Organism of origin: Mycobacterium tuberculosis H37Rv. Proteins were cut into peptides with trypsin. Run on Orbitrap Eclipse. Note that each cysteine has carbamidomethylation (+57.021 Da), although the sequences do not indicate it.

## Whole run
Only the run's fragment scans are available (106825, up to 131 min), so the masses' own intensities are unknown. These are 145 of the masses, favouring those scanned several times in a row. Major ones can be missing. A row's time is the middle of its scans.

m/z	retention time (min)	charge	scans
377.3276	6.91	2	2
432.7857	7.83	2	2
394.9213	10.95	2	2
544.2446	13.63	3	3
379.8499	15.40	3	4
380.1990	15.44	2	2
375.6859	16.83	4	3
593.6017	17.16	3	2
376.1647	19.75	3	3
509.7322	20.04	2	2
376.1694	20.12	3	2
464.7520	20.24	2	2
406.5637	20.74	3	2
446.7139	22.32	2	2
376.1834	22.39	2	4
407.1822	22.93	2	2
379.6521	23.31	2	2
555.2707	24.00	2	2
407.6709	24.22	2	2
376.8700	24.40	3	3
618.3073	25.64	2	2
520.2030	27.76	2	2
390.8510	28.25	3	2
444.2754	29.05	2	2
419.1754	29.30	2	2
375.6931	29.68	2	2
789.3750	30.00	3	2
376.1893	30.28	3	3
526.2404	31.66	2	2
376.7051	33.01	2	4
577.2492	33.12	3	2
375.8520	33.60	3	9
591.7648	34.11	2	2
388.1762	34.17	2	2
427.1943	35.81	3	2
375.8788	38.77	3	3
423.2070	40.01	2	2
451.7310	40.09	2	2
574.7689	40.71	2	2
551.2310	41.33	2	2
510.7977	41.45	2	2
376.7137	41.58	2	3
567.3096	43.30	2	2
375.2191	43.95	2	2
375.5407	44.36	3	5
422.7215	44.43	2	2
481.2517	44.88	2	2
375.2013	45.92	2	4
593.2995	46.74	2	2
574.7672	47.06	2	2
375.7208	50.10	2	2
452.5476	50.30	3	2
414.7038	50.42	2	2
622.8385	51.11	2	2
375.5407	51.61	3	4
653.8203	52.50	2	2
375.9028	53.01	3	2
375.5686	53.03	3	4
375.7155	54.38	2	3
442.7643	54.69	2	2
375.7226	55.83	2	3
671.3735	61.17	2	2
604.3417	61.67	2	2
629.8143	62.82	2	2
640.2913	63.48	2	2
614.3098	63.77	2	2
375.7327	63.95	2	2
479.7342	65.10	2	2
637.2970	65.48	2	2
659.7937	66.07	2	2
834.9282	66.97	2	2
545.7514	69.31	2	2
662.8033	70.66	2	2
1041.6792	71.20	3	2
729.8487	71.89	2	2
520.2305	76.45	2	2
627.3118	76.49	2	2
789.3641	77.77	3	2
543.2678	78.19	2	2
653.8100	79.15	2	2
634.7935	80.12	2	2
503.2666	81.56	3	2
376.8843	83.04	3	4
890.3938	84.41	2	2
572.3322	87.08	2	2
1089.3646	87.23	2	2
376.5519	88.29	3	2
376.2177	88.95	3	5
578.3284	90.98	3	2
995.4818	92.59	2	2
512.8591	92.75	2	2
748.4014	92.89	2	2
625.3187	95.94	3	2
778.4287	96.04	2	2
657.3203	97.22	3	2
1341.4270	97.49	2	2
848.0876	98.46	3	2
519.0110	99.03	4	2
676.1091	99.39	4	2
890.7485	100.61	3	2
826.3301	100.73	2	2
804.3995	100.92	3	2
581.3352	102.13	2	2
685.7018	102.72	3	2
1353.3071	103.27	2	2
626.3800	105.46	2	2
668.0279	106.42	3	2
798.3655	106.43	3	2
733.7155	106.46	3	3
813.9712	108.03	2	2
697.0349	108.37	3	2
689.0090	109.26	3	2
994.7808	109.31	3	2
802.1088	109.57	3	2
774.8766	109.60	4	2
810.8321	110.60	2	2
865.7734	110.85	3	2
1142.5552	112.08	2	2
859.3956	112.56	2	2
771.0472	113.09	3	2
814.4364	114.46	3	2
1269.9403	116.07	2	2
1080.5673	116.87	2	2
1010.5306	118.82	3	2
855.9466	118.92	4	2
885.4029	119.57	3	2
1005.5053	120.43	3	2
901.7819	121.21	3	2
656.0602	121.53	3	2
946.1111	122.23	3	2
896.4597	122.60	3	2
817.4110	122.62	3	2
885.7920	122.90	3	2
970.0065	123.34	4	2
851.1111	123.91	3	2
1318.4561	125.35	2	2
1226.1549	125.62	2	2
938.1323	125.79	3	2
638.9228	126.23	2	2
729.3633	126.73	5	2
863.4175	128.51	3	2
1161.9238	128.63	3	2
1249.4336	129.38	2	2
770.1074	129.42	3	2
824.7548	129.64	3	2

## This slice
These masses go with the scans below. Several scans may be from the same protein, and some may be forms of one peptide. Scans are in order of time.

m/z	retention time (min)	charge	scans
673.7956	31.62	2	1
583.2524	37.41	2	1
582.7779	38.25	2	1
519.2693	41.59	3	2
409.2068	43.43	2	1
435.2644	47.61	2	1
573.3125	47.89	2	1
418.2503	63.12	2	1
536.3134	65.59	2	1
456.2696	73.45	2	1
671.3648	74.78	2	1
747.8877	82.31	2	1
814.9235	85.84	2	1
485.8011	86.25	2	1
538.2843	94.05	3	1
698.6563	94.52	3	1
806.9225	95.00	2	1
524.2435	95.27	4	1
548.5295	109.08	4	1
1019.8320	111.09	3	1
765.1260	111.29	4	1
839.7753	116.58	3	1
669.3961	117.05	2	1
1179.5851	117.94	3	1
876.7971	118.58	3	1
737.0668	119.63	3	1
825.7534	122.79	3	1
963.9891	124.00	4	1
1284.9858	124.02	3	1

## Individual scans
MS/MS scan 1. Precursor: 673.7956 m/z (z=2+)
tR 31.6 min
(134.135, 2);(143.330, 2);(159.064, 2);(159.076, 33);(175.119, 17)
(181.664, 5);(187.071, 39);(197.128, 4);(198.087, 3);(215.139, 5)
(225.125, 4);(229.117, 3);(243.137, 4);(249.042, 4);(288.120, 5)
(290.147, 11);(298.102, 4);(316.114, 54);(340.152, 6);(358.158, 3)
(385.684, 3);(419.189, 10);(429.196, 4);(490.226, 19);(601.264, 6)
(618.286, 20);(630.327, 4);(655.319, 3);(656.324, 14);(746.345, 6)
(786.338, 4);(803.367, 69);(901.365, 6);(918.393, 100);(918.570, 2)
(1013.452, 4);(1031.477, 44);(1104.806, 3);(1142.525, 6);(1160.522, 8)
Fragment ions: y1 175.12; y2 290.15; y3 419.19; y4 490.23; y5 618.29; y6 746.35; y7 803.37; y8 918.39; y9 1031.48; y10 1160.52; b2 187.07; b3 316.11; b4 429.20; y5-17 601.26; y7-17 786.34; y8-17 901.37; b3-18 298.10; a2 159.08; a3 288.12; int. EL-28 215.14; int. EL-18 225.13; int. LD 229.12; int. EL 243.14
Ranked matches:
1) DAELDGQQAEDR | 0.99
Source protein: Serine hydroxymethyltransferase (sdaA, A0A655HRF4)

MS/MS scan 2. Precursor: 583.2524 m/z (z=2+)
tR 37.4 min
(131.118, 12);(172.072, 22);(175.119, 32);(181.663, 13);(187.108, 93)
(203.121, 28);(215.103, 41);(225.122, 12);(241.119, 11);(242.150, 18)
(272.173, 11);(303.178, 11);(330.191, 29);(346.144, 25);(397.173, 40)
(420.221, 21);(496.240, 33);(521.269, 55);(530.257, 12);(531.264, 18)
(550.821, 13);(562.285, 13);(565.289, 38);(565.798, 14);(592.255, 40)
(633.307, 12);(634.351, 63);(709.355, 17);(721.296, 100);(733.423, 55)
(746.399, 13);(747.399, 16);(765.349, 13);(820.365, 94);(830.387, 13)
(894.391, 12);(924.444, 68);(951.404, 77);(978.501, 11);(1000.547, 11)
Fragment ions: y1 175.12; y2 303.18; y4 592.26; y5 721.30; y6 820.37; y7 951.40; b2 215.10; b3 346.14; a2 187.11
Ranked matches:
1) DVMVECEQR | 0.99
Source protein: Serine hydroxymethyltransferase (sdaA, A0A655HRF4)

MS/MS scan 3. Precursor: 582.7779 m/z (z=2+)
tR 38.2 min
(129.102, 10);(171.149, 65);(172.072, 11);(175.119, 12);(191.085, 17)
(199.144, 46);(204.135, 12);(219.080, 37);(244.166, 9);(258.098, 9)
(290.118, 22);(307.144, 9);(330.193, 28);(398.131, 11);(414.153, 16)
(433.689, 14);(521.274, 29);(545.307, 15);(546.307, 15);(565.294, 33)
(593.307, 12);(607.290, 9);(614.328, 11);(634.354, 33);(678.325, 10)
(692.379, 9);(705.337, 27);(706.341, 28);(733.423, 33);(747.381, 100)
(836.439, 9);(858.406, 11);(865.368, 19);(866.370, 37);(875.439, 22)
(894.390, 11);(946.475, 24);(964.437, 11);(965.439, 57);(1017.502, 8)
Fragment ions: y1 175.12; y6 747.38; y7 875.44; y8 946.48; b2 219.08; b3 290.12; y7-17 858.41; a2 191.09
Ranked matches:
1) M(+15.99)AAQPEFAQR | 0.99
Source protein: Serine hydroxymethyltransferase (sdaA, A0A655HRF4)
Likely interfering peptide: VVVCCGAGGVGK, charge 2, m/z 581.79; its peaks: b2 199.14; y2 204.14; y7 545.31; y8 705.34; y9 865.37; y10 964.44

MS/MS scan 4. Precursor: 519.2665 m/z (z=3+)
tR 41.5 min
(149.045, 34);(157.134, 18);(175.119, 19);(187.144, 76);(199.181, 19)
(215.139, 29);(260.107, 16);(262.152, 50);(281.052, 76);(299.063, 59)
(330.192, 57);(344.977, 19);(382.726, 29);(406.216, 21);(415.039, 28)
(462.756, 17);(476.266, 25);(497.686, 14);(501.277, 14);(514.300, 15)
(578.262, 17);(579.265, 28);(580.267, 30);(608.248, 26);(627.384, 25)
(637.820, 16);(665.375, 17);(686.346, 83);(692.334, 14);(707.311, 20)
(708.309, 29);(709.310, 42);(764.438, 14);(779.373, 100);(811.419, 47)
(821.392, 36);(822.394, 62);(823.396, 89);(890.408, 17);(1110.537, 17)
Fragment ions: y1 175.12; y2 262.15; y5 608.25; y6 707.31; y11(2+) 637.82; y12(2+) 686.35; y4-18(2+) 260.11; a2 157.13
Ranked matches:
1) LAPSRPQVVACDSR | 0.75
2) other | 0.25
Source protein: Uncharacterized protein Rv1424c (Rv1424c, P9WLX7), if the peptide is right

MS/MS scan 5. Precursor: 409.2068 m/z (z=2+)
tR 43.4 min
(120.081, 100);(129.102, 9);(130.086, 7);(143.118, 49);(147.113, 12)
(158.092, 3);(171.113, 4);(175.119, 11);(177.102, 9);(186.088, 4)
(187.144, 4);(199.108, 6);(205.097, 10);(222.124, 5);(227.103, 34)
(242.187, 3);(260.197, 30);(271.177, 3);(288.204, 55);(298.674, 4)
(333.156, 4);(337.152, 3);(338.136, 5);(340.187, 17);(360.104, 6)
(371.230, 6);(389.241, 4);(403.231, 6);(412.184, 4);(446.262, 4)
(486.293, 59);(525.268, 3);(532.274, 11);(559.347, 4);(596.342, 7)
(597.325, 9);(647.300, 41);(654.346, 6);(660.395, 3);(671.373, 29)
Fragment ions: y1 175.12; y2 288.20; y3 403.23; y4 532.27; y5 647.30; b2 171.11; y1-17 158.09; y2-17 271.18; a2 143.12; int. DED 360.10
Ranked matches:
1) GLDEDLR | 0.98
Source protein: Nicotinate-nucleotide pyrophosphorylase [carboxylating] (nadC, P9WJJ7)
Likely interfering peptide: FGQPEIK, charge 2, m/z 409.72; its peaks: y1 147.11; b2 205.10; y2 260.20; b3 333.16; y3 389.24; y4 486.29; y6 671.37

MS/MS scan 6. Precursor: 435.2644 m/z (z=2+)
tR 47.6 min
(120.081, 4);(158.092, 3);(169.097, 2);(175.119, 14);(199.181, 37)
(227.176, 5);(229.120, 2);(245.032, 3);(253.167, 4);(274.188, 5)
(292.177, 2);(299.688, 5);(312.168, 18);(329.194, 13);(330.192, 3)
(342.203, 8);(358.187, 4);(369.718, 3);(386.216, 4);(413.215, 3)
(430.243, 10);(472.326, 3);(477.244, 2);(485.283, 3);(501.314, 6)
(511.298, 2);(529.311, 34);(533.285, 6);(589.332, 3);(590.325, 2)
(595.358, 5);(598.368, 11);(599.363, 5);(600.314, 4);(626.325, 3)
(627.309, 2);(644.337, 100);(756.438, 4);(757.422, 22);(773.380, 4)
Fragment ions: y1 175.12; y5 501.31; y6 598.37; y6(2+) 299.69; y8 756.44; y1-17 158.09; y8-18(2+) 369.72
Ranked matches:
1) IGTPALAAR | 0.90
Source protein: Serine hydroxymethyltransferase (sdaA, A0A655HRF4)

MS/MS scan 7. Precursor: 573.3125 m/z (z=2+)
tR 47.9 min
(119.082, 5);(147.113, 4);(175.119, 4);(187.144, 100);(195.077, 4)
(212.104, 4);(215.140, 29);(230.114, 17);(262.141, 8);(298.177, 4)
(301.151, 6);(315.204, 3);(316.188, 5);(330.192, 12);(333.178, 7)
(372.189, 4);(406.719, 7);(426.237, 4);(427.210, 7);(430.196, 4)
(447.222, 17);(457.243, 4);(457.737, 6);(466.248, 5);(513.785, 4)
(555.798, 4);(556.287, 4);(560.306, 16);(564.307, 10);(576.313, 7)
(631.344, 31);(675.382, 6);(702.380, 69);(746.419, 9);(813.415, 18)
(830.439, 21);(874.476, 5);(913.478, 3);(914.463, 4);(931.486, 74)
Fragment ions: y1 147.11; y2 262.14; y3 333.18; y4 447.22; y5 560.31; y6 631.34; y7 702.38; y8 830.44; y9 931.49; y9(2+) 466.25; b2 215.14; b3 316.19; y4-17 430.20; y8-17 813.42; y8-18(2+) 406.72; y9-18 913.48; y9-17 914.46; y9-18(2+) 457.24; y9-17(2+) 457.74; y10-18(2+) 513.79; b3-18 298.18; b4-18 426.24; a2 187.14; precursor-18(2+) 564.31; int. TQ-18 212.10; int. TQ 230.11; int. TQA 301.15; int. TQAA 372.19
Ranked matches:
1) TLTQAALNADK | 0.99
Source protein: ATPase (Rv1444c, O06815)
Likely interfering peptide: ASLQAVSQVSR, charge 2, m/z 573.32; its peaks: y1 175.12; y5 576.31; y6 675.38; y7 746.42; y8 874.48

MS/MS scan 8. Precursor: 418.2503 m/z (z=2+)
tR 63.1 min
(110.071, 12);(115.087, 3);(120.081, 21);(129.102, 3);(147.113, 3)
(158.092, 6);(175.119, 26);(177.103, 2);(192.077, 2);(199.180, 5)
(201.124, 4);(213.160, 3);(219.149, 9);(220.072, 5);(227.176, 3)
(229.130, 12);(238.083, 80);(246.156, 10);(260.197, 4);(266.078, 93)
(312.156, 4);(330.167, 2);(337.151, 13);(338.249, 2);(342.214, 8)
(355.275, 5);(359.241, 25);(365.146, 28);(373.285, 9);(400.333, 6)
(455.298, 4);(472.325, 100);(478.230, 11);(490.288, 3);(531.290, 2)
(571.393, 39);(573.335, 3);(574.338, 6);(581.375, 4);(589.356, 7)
Fragment ions: y1 147.11; y2 260.20; y4 490.29; y5 589.36; y1-18 129.10; b2-18 229.13; a2 219.15; imm(F) 120.08
Ranked matches:
1) FVVTEIK | 0.90
Source protein: Uncharacterized protein Rv1424c (Rv1424c, P9WLX7)

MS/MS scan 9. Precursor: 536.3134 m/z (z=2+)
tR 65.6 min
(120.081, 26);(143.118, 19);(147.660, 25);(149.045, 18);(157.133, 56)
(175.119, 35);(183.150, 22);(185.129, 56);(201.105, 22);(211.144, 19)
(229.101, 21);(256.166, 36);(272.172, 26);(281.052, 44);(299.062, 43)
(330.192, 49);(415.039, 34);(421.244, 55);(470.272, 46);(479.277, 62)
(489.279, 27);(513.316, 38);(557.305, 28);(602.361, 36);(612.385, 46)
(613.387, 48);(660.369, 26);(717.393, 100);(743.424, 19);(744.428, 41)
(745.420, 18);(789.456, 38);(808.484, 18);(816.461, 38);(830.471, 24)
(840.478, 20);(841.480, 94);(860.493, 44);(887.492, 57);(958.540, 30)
Fragment ions: y1 175.12; y4 489.28; y5 602.36; y6 717.39; y7 816.46; y8 887.49; y9 958.54; b2 185.13; b3 256.17; a2 157.13
Ranked matches:
1) LAAVDITVNR | 0.99
Source protein: Serine hydroxymethyltransferase (sdaA, A0A655HRF4)
Likely interfering peptide: NDPMVQIPR, charge 2, m/z 535.28; its peaks: y2 272.17; y4 513.32; y5 612.39; y6 743.42; y7 840.48

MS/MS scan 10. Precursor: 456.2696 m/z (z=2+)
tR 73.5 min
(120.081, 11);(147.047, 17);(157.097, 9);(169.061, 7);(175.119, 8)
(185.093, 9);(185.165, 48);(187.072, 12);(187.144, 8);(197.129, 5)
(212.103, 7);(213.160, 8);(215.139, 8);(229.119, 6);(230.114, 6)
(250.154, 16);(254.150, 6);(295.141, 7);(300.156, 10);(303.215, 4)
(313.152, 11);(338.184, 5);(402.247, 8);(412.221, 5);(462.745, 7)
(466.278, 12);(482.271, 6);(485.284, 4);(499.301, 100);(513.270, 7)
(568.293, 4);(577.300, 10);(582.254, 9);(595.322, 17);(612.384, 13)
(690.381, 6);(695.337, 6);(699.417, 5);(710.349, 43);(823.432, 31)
Fragment ions: y1 175.12; y4 402.25; y5 499.30; y5(2+) 250.15; y6 612.38; b2 187.07; b3 300.16; y5-17 482.27; b2-18 169.06; int. PGG 212.10
Ranked matches:
1) EGLLPGGLR | 0.99
Source protein: Serine hydroxymethyltransferase (sdaA, A0A655HRF4)
Likely interfering peptide: LVGATTLDEYRK, charge 3, m/z 455.92; its peaks: b2 213.16; y2 303.22; y3 466.28; y4 595.32; y5 710.35; y6 823.43

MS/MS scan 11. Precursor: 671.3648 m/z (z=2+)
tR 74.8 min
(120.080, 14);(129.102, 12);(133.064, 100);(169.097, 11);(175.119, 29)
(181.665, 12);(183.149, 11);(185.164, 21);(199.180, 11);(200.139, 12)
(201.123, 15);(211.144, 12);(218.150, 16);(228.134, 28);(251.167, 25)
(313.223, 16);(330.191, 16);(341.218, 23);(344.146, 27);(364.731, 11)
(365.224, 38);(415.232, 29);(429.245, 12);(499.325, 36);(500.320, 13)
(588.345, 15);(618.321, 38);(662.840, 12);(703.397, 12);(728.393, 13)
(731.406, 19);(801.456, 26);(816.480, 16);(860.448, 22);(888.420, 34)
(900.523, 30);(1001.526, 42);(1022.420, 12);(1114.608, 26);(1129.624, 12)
Fragment ions: y2 218.15; y5 499.33; y7 728.39; y8 888.42; b3 228.13; b4 341.22; y1-18 129.10; y2-17 201.12; y3-18 313.22; a3 200.14
Ranked matches:
1) GGIILCNDPAIAK | 0.99
Source protein: Serine hydroxymethyltransferase (sdaA, A0A655HRF4)

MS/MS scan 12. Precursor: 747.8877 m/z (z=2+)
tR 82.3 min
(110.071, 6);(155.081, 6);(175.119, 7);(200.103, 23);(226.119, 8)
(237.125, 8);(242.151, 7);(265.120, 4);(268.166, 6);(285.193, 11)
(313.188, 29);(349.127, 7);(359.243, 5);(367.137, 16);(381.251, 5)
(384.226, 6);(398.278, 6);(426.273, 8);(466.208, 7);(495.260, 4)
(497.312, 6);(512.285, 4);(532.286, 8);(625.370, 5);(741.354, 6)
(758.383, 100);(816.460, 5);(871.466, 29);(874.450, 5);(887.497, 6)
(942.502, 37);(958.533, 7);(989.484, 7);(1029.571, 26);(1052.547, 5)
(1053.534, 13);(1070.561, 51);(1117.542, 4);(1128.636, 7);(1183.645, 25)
Fragment ions: y1 175.12; y3 359.24; y8 816.46; y9 887.50; y10 958.53; y11 1029.57; y12 1128.64; b3 367.14; b4 466.21; b3-18 349.13; imm(H) 110.07
Ranked matches:
1) DNHVAAAGSVVDALR | 0.99
Source protein: Nicotinate-nucleotide pyrophosphorylase [carboxylating] (nadC, P9WJJ7)
Likely interfering peptide: GAALIQAIPEATQGR, charge 2, m/z 748.42; its peaks: b3 200.10; b4 313.19; b5 426.27; y5 532.29; b7 625.37; y7 758.38; y8 871.47; y9 942.50; y10 1070.56; y11 1183.65

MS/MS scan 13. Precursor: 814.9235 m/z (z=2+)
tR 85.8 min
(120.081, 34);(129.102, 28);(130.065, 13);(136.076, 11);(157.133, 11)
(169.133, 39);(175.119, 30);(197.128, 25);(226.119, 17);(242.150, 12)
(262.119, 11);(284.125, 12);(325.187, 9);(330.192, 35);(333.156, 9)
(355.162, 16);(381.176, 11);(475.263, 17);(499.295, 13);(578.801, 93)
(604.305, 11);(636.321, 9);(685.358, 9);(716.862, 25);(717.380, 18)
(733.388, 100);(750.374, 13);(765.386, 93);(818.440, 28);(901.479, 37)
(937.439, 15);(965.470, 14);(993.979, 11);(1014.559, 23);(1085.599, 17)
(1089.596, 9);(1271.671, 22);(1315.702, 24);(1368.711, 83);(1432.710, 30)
Fragment ions: y1 175.12; y4 475.26; y5 604.31; y6 717.38; y7 818.44; y8 965.47; y13 1432.71; y13(2+) 716.86; y14(2+) 765.39; b2 197.13; y8-64 901.48; y9-64 1014.56; y10-64 1085.60; y13-64 1368.71; y14-64(2+) 733.39; a2 169.13; int. PGE 284.13; int. PGEA 355.16; int. PPGE 381.18
Ranked matches:
1) VPPGEALM(+15.99)TLEAQTR | 0.99
Source protein: Nicotinate-nucleotide pyrophosphorylase [carboxylating] (nadC, P9WJJ7)

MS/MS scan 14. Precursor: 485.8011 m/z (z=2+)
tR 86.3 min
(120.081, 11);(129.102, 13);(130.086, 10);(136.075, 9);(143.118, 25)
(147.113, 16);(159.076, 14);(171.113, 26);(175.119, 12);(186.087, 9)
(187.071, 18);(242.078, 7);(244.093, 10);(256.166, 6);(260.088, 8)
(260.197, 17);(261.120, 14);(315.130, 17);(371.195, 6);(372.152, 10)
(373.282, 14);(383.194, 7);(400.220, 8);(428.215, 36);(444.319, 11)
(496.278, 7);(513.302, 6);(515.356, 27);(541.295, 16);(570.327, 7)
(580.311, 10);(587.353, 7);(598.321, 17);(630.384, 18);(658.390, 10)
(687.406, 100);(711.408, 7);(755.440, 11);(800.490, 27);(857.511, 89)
Fragment ions: y1 147.11; y2 260.20; y3 373.28; y4 444.32; y5 515.36; y6 630.38; y7 687.41; y8 800.49; y9 857.51; b2 171.11; b7 598.32; b8 711.41; y1-18 129.10; y1-17 130.09; b7-18 580.31; a2 143.12; a7 570.33; int. DA-28 159.08; int. DA 187.07; int. GDA 244.09; int. AAL 256.17; int. GDAA 315.13; int. DAAL 371.20
Ranked matches:
1) LGLGDAALIK | 0.99
Source protein: Nicotinate-nucleotide pyrophosphorylase [carboxylating] (nadC, P9WJJ7)

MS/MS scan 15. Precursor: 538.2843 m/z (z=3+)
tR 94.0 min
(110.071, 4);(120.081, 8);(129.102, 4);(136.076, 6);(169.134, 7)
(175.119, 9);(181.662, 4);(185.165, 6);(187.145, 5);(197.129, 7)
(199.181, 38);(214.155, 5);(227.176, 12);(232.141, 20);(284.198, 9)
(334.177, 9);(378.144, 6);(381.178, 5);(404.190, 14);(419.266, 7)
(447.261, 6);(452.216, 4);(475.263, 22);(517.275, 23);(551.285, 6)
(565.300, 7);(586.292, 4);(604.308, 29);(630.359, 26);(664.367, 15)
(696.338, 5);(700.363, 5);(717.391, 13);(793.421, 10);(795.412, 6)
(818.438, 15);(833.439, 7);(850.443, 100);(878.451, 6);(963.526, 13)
Compared with scan 13, the neutral mass is about 16.00 Da lighter. Shared peaks include scan 13's b2, y1, y4, y5, y6 and y7.
Fragment ions: y1 175.12; y4 475.26; y5 604.31; y6 717.39; y7 818.44; b2 197.13; b6 551.29; b7 664.37; b8 795.41; y5-18 586.29; y6-17 700.36; b9-18 878.45; a2 169.13; int. PPGE 381.18; int. PPGEA 452.22; int. PPGEAL 565.30
Ranked matches:
1) VPPGEALMTLEAQTR | 0.99
Source protein: Nicotinate-nucleotide pyrophosphorylase [carboxylating] (nadC, P9WJJ7)
Likely interfering peptide: LLGYLIGDGR, charge 2, m/z 538.81; its peaks: b2 227.18; y2 232.14; b3 284.20; y4 404.19; b4 447.26; y5 517.28; y6 630.36; y7 793.42; y8 850.44; y9 963.53

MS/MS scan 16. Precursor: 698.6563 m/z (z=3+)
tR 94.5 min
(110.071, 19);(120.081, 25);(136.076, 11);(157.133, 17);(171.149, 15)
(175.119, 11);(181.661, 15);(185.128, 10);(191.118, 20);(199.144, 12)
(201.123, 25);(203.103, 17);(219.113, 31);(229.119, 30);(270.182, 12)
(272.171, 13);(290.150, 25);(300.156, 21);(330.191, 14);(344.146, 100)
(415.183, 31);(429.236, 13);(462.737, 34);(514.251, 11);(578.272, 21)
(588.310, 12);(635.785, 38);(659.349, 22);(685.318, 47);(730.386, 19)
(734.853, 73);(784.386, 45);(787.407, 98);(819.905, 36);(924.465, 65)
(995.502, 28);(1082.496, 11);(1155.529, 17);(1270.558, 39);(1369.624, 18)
Fragment ions: y2 203.10; y9 1082.50; b2 219.11; b3 290.15; a2 191.12; imm(H) 110.07; imm(F) 120.08; imm(Y) 136.08
Ranked matches:
1) FAAIASGAYCPEHLEHHPS | 0.60
2) other | 0.40
Source protein: Conserved protein (Rv1810, O07222), if the peptide is right
Likely interfering peptide: LDDLAVVVDCAHGAASSAAPR, charge 3, m/z 699.01; its peaks: y1 175.12; b2 229.12; y2 272.17; b3 344.15; y6 588.31; y7 659.35; y8 730.39; y9 787.41; y10 924.47; y11 995.50; y12 1155.53; y13 1270.56; y14 1369.62

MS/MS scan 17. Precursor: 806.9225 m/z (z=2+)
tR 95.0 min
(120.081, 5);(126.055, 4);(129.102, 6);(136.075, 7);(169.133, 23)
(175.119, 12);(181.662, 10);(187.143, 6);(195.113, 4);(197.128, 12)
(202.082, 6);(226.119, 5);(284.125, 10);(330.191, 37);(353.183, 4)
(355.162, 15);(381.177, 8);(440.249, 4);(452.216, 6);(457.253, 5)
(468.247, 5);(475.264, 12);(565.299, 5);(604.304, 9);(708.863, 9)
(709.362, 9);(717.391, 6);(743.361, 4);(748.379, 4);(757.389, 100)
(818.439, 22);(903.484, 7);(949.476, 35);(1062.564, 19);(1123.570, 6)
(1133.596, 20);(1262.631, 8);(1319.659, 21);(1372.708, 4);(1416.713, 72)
Same neutral mass as scan 15, at another charge. The peaks in common include that scan's b2, y1, y4, y5, y6 and y7.
Fragment ions: y1 175.12; y4 475.26; y5 604.30; y6 717.39; y7 818.44; y8 949.48; y9 1062.56; y10 1133.60; y11 1262.63; y12 1319.66; y13 1416.71; y13(2+) 708.86; y14(2+) 757.39; b2 197.13; y4-18 457.25; y14-18(2+) 748.38; a2 169.13; int. PP 195.11; int. PGE 284.13; int. PGEA 355.16; int. PPGE 381.18; int. PPGEA 452.22; int. PGEAL 468.25; int. PPGEAL 565.30; y13(2+) isotope 709.36
Ranked matches:
1) VPPGEALMTLEAQTR | 0.99
Source protein: Nicotinate-nucleotide pyrophosphorylase [carboxylating] (nadC, P9WJJ7)

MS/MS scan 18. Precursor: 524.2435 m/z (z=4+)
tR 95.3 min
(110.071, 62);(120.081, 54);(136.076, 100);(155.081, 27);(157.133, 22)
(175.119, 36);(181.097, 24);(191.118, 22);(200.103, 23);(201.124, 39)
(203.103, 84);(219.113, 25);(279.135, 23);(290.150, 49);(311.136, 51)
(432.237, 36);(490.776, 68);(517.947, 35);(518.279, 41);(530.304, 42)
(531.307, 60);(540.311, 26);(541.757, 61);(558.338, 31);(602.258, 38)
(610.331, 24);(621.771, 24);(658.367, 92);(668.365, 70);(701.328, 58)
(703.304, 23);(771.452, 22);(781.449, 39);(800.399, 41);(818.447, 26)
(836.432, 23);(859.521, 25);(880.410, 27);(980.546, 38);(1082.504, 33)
Fragment ions: y2 203.10; y9 1082.50; y9(2+) 541.76; y10(2+) 621.77; y11(2+) 703.30; b2 219.11; b3 290.15; a2 191.12; imm(H) 110.07; imm(F) 120.08; imm(Y) 136.08
Ranked matches:
1) FAAIASGAYCPEHLEHHPS | 0.90
Source protein: Conserved protein (Rv1810, O07222)
Likely interfering peptide: QAQYVAQLHVWAR, charge 3, m/z 523.95; its peaks: y1 175.12; b2 200.10; y3 432.24; y4 531.31; y5 668.37; y6 781.45; y8 980.55

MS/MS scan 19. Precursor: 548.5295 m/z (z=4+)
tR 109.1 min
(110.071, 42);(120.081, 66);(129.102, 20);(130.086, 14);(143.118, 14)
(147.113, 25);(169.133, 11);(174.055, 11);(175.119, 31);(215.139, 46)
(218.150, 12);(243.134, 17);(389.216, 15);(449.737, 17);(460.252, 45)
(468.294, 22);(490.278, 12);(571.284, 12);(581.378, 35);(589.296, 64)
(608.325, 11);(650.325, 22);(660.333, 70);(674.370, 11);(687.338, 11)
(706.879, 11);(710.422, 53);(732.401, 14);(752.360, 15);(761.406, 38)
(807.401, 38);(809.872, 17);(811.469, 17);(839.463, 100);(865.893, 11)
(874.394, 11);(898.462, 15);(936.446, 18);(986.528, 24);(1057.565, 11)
Fragment ions: y1 147.11; y2 218.15; y6 674.37; y7 761.41; y8 898.46; y8(2+) 449.74; y18(3+) 650.33; b2 243.13; y1-18 129.10; y1-17 130.09; a2 215.14; imm(H) 110.07
Ranked matches:
1) LEDGLDHLEGTLHSLDDLAK | 0.90
Source protein: ATPase (Rv1444c, O06815)
Likely interfering peptide: RIPTLEEFAEAVDR, charge 3, m/z 549.29; its peaks: y1 175.12; y3 389.22; y4 460.25; b4 468.29; b5 581.38; y5 589.30; y6 660.33; b6 710.42; y7 807.40; b7 839.46; y8 936.45; b8 986.53; b9 1057.57

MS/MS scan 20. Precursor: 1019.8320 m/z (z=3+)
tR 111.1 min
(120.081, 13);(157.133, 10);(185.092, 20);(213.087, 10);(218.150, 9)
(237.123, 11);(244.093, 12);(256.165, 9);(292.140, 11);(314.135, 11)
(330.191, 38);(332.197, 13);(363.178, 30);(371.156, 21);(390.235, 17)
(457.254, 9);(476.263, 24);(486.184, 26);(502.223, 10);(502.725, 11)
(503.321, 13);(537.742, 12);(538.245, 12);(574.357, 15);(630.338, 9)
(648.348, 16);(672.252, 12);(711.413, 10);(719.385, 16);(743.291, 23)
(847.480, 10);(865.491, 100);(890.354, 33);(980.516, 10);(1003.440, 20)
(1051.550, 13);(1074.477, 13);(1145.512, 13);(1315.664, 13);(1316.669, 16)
Fragment ions: y2 218.15; y4 390.24; y5 503.32; y6 574.36; y7 711.41; y9 865.49; y10 980.52; y11 1051.55; y13 1315.66; b2 213.09; b3 314.14; b4 371.16; b5 486.18; b7 672.25; b8 743.29; b9 890.35; b10 1003.44; b11 1074.48; b12 1145.51; y9-18 847.48; a2 185.09; int. DQ 244.09; int. LAA 256.17; int. PGH 292.14; int. AFL 332.20; int. PGHA 363.18; int. PGHAI 476.26; imm(F) 120.08; y13 isotope 1316.67
Ranked matches:
1) DPTGDDAAFLAALDQAGITYADPGHAITAAK | 0.90
2) PDTGDDAAFLAALDQAGITYADPGHAITAAK | 0.10
Two adjacent residues could be the other way round.
Source protein: Conserved protein (Rv1810, O07222)

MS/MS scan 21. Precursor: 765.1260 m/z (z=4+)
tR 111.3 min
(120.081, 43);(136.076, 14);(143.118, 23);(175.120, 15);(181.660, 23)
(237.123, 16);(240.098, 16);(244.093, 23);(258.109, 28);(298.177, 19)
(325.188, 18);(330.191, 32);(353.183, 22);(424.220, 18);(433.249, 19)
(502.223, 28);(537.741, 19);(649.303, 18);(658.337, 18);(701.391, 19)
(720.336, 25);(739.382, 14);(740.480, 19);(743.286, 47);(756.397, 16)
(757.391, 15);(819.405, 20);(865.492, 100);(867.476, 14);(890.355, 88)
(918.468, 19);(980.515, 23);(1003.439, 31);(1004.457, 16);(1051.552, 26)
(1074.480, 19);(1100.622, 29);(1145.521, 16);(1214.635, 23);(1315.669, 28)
The same neutral mass as scan 20, at another charge and at about the same time. Recurring here: scan 20's b9, b10, b11, b12, y9, y10, y11 and y13.
Fragment ions: y9 865.49; y9(2+) 433.25; y10 980.52; y11 1051.55; y13 1315.67; y13(2+) 658.34; b8 743.29; b9 890.36; b10 1003.44; b11 1074.48; b12 1145.52; int. DQ 244.09; int. DAA 258.11; imm(F) 120.08; imm(Y) 136.08
Ranked matches:
1) DPTGDDAAFLAALDQAGITYADPGHAITAAK | 0.85
2) other | 0.15
Source protein: Conserved protein (Rv1810, O07222)

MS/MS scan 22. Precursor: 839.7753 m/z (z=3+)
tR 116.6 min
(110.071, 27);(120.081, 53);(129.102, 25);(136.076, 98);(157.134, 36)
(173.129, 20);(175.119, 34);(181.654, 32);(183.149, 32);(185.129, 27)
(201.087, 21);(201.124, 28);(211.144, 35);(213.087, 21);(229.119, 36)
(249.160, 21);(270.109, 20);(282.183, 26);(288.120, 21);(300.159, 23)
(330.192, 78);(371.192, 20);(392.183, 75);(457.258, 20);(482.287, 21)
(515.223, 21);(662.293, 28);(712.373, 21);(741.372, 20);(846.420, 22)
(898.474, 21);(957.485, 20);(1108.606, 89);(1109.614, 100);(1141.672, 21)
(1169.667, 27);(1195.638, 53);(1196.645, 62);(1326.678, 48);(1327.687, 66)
Fragment ions: y1 175.12; y4 482.29; y6 712.37; y8 898.47; y10 1108.61; y11 1195.64; y12 1326.68; b2 229.12; b3 392.18; a2 201.12; int. GET-18 270.11; int. GET 288.12; imm(H) 110.07; imm(Y) 136.08; y10 isotope 1109.61; y11 isotope 1196.65; y12 isotope 1327.69
Ranked matches:
1) IDYIVSLGETVMSPLSVTEHAVR isolated at M+1 | 0.90
Source protein: ATPase (Rv1444c, O06815)

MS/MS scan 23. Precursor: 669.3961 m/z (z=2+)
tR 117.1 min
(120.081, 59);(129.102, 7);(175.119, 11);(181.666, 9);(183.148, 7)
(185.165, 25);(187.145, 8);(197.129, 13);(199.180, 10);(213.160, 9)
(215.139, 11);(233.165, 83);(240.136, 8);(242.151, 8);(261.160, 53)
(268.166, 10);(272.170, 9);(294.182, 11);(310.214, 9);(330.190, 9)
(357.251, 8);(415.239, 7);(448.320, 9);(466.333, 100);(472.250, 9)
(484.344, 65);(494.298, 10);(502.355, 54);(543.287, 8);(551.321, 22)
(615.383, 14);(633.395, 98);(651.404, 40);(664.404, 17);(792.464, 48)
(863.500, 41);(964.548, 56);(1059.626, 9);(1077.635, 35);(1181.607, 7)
Fragment ions: y2 294.18; y4 494.30; y5 551.32; y6 664.40; y8 792.46; y9 863.50; y10 964.55; y11 1077.64; b2 261.16; y1-18 129.10; y11-18 1059.63; a2 233.17; int. LT-28 187.15; int. LT-18 197.13; int. LT 215.14; int. GAI 242.15; imm(F) 120.08
Ranked matches:
1) FLLTAGAIGSLFK | 0.99
Source protein: Serine hydroxymethyltransferase (sdaA, A0A655HRF4)

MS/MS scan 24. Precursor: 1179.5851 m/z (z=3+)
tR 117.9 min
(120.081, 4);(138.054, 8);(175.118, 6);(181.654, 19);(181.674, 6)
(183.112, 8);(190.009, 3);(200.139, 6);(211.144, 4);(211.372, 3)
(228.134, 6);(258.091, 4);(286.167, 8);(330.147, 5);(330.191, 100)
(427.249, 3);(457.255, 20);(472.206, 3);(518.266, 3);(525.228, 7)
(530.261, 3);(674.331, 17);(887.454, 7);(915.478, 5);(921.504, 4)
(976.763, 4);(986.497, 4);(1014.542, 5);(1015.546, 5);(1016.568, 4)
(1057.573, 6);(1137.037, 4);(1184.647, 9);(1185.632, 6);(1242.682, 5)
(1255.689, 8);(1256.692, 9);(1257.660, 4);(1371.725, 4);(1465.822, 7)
Fragment ions: y1 175.12; y5 674.33; y7 915.48; y8 1014.54; y10 1184.65; y11 1255.69; y13 1465.82; b2 228.13; b4 472.21; b5-18 525.23; a2 200.14; y8 isotope 1015.55; y11 isotope 1256.69
Ranked matches:
1) QVEN(+0.98)AAEIAMEHSLGLTCDPIAGLVQIPCIER isolated at M+1 | 0.50
2) QVENAAEIAMEHSLGLTCDPIAGLVQIPCIER isolated at M+2 | 0.40
A deamidated peptide is hard to tell from a heavier isotope of the unmodified one.
Source protein: Serine hydroxymethyltransferase (sdaA, A0A655HRF4)

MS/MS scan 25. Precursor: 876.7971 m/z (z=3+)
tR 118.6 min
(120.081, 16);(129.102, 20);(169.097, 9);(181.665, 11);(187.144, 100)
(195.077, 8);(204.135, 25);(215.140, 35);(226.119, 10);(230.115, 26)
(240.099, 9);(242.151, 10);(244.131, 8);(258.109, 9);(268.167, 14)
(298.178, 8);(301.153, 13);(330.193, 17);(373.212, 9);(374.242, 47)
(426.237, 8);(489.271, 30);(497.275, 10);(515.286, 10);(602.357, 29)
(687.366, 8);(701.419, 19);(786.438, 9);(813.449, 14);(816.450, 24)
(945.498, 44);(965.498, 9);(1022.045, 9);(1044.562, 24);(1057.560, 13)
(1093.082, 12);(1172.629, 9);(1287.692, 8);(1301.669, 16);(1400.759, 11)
Fragment ions: y2 204.14; y4 374.24; y5 489.27; y6 602.36; y7 701.42; y8 816.45; y9 945.50; y10 1044.56; y11 1172.63; y12 1301.67; y13 1400.76; y18(2+) 965.50; y19(2+) 1022.05; y20(2+) 1057.56; y21(2+) 1093.08; b2 215.14; b5 515.29; b8 813.45; y1-18 129.10; b3-18 298.18; b4-18 426.24; b5-18 497.28; a2 187.14; int. TQ 230.12; int. EQ-18 240.10; int. DK 244.13; int. EQ 258.11; int. TQA 301.15
Ranked matches:
1) TLTQAALNADKTVEQVEDVLDGLGK | 0.99
Source protein: ATPase (Rv1444c, O06815)

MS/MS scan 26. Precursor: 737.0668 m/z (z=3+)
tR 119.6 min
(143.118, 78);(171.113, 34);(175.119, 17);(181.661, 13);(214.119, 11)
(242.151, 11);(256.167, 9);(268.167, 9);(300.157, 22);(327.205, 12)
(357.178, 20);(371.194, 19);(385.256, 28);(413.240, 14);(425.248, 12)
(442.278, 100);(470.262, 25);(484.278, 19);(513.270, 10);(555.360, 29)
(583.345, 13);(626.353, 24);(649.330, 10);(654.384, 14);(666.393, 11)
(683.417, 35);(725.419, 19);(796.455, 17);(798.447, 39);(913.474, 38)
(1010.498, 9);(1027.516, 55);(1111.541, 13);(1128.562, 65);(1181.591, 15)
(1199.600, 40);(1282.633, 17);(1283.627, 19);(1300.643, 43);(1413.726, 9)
Fragment ions: y1 175.12; y3 385.26; y4 442.28; y5 555.36; y6 683.42; y7 798.45; y8 913.47; y9 1027.52; y10 1128.56; y11 1199.60; y12 1300.64; y13 1413.73; b2 171.11; b3 242.15; b4 357.18; b5 470.26; b6 583.35; b7 654.38; b8 725.42; b9 796.46; y4-17 425.25; y6-17 666.39; y9-17 1010.50; y10-17 1111.54; y11-18 1181.59; y12-18 1282.63; y12-17 1283.63; a2 143.12; int. AAA 214.12; int. IAA 256.17; int. LGP 268.17; int. ADL 300.16; int. IAAA 327.21; int. ADLI 413.24
Ranked matches:
1) AVADLIAAALTATNDDQLGPLR | 0.99
Source protein: Serine hydroxymethyltransferase (sdaA, A0A655HRF4)

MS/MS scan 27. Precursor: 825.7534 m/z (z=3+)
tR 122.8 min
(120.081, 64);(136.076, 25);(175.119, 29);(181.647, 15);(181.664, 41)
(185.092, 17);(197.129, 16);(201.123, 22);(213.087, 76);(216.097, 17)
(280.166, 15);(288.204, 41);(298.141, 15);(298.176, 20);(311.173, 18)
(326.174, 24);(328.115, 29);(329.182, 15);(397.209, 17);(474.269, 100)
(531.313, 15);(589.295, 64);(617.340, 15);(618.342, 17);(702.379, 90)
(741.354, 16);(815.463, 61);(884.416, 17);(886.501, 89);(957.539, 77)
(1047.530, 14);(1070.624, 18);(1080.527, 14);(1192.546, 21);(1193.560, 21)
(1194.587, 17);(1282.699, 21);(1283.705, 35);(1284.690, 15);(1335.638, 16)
Fragment ions: y1 175.12; y2 288.20; y4 474.27; y5 589.30; y6 702.38; y7 815.46; y8 886.50; y9 957.54; y10 1070.62; y12 1282.70; b2 216.10; b3 329.18; b11 1192.55; b3-18 311.17; int. DP-28 185.09; int. SL 201.12; int. DP 213.09; int. PDI 326.17; int. DPD 328.12; int. PDIA 397.21; imm(F) 120.08; y12 isotope 1283.71
Ranked matches:
1) NTLNDSLTAFDPDIAALIDGELR isolated at M+1 | 0.99
Source protein: Serine hydroxymethyltransferase (sdaA, A0A655HRF4)

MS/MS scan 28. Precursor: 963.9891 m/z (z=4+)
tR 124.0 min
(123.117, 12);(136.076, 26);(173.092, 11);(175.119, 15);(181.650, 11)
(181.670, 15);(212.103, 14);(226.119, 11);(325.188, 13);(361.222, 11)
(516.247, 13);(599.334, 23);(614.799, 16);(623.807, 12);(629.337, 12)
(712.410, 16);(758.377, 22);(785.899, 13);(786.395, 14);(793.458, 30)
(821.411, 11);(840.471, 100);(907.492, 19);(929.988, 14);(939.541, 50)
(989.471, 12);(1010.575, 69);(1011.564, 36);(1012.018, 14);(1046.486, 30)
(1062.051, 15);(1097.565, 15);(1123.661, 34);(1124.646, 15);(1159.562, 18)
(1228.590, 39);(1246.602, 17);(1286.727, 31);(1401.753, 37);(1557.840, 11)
Fragment ions: y1 175.12; y3 361.22; y5 599.33; y6 712.41; y8 840.47; y9 939.54; y10 1010.58; y11 1123.66; y12 1286.73; y13 1401.75; y15 1557.84; y18(2+) 929.99; y20(2+) 1062.05; y21(2+) 1097.57; b5 516.25; b6 629.34; b7 758.38; b10 989.47; b11 1046.49; b12 1159.56; b13 1246.60; b13-18 1228.59; int. TA 173.09; imm(Y) 136.08
Ranked matches:
1) APTVM(+15.99)LESSGGLSLQTAATYAETGVDYLAVGALTHSVR | 0.98
Source protein: Nicotinate-nucleotide pyrophosphorylase [carboxylating] (nadC, P9WJJ7)

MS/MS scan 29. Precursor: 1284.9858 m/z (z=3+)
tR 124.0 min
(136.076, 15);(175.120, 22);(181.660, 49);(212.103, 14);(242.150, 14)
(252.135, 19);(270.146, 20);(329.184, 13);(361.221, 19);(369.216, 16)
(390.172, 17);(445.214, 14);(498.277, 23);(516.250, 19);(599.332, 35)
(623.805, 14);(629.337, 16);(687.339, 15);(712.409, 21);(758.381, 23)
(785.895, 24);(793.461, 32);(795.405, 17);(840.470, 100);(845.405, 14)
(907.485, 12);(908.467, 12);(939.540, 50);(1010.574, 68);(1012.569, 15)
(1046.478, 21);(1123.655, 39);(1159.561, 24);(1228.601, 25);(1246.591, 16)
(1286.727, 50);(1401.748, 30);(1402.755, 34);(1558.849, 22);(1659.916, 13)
Same neutral mass as scan 28, at another charge and at about the same time. The peaks in common include scan 28's y5, y6, y8, y9, y10, y11, y12 and y13.
Fragment ions: y1 175.12; y3 361.22; y4 498.28; y5 599.33; y6 712.41; y8 840.47; y9 939.54; y10 1010.57; y11 1123.66; y12 1286.73; y13 1401.75; b3 270.15; b4 369.22; b5 516.25; b6 629.34; b7 758.38; b8 845.41; b11 1046.48; b12 1159.56; b13 1246.59; b3-18 252.14; b13-18 1228.60; a3 242.15; int. SLQ 329.18; int. M(+15.99)LE 390.17; int. PTVM(+15.99) 445.21; int. PTVM(+15.99)LE 687.34; imm(Y) 136.08; y13 isotope 1402.76
Ranked matches:
1) APTVM(+15.99)LESSGGLSLQTAATYAETGVDYLAVGALTHSVR | 0.98
Source protein: Nicotinate-nucleotide pyrophosphorylase [carboxylating] (nadC, P9WJJ7)

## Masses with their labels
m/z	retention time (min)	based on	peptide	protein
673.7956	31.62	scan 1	DAELDGQQAEDR	sdaA
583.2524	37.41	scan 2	DVMVECEQR	sdaA
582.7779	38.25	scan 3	M(+15.99)AAQPEFAQR	sdaA
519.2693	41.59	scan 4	LAPSRPQVVACDSR (uncertain)	Rv1424c, if the peptide is right
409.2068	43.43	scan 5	GLDEDLR	nadC
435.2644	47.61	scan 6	IGTPALAAR	sdaA
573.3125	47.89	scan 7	TLTQAALNADK	ATPase (O06815)
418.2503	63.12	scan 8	FVVTEIK	Rv1424c
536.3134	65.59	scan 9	LAAVDITVNR	sdaA
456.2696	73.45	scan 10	EGLLPGGLR	sdaA
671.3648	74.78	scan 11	GGIILCNDPAIAK	sdaA
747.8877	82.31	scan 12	DNHVAAAGSVVDALR	nadC
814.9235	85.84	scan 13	VPPGEALM(+15.99)TLEAQTR	nadC
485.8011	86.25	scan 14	LGLGDAALIK	nadC
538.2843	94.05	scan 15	VPPGEALMTLEAQTR	nadC
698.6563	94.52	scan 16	FAAIASGAYCPEHLEHHPS (uncertain)	Conserved protein (O07222), if the peptide is right
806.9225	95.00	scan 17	VPPGEALMTLEAQTR	nadC
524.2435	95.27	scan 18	FAAIASGAYCPEHLEHHPS	Conserved protein (O07222)
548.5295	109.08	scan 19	LEDGLDHLEGTLHSLDDLAK	ATPase (O06815)
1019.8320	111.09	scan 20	DPTGDDAAFLAALDQAGITYADPGHAITAAK	Conserved protein (O07222)
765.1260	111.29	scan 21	DPTGDDAAFLAALDQAGITYADPGHAITAAK	Conserved protein (O07222)
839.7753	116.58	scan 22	IDYIVSLGETVMSPLSVTEHAVR isolated at M+1	ATPase (O06815)
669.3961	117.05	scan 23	FLLTAGAIGSLFK	sdaA
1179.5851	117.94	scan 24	QVEN(+0.98)AAEIAMEHSLGLTCDPIAGLVQIPCIER isolated at M+1 (uncertain)	sdaA
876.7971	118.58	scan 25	TLTQAALNADKTVEQVEDVLDGLGK	ATPase (O06815)
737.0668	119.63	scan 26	AVADLIAAALTATNDDQLGPLR	sdaA
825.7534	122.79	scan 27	NTLNDSLTAFDPDIAALIDGELR isolated at M+1	sdaA
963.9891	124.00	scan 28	APTVM(+15.99)LESSGGLSLQTAATYAETGVDYLAVGALTHSVR	nadC
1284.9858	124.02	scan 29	APTVM(+15.99)LESSGGLSLQTAATYAETGVDYLAVGALTHSVR	nadC

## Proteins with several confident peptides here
- Scans 1, 2, 3, 6, 9, 10, 11, 23, 24, 26 and 27: 11 peptides of Serine hydroxymethyltransferase (sdaA, A0A655HRF4). These scans cover residues 2-24, 237-249, 277-286, 329-350, 368-376, 385-406, 642-650, 655-663, 745-757 and 794-825 of its 888 residues.
- Scans 5, 12, 13, 14, 15, 17, 28 and 29: 5 peptides of Nicotinate-nucleotide pyrophosphorylase [carboxylating] (nadC, P9WJJ7). These scans cover residues 18-24, 84-98, 163-187 and 240-277 of its 285 residues.
- Scans 7, 19, 22 and 25: 4 peptides of ATPase (Rv1444c, O06815). These scans cover residues 20-44, 63-82 and 98-120 of its 136 residues.
- Scans 18, 20 and 21: 2 peptides of Conserved protein (Rv1810, O07222). These scans cover residues 36-66 and 100-118 of its 118 residues. Scan 16 may belong here too.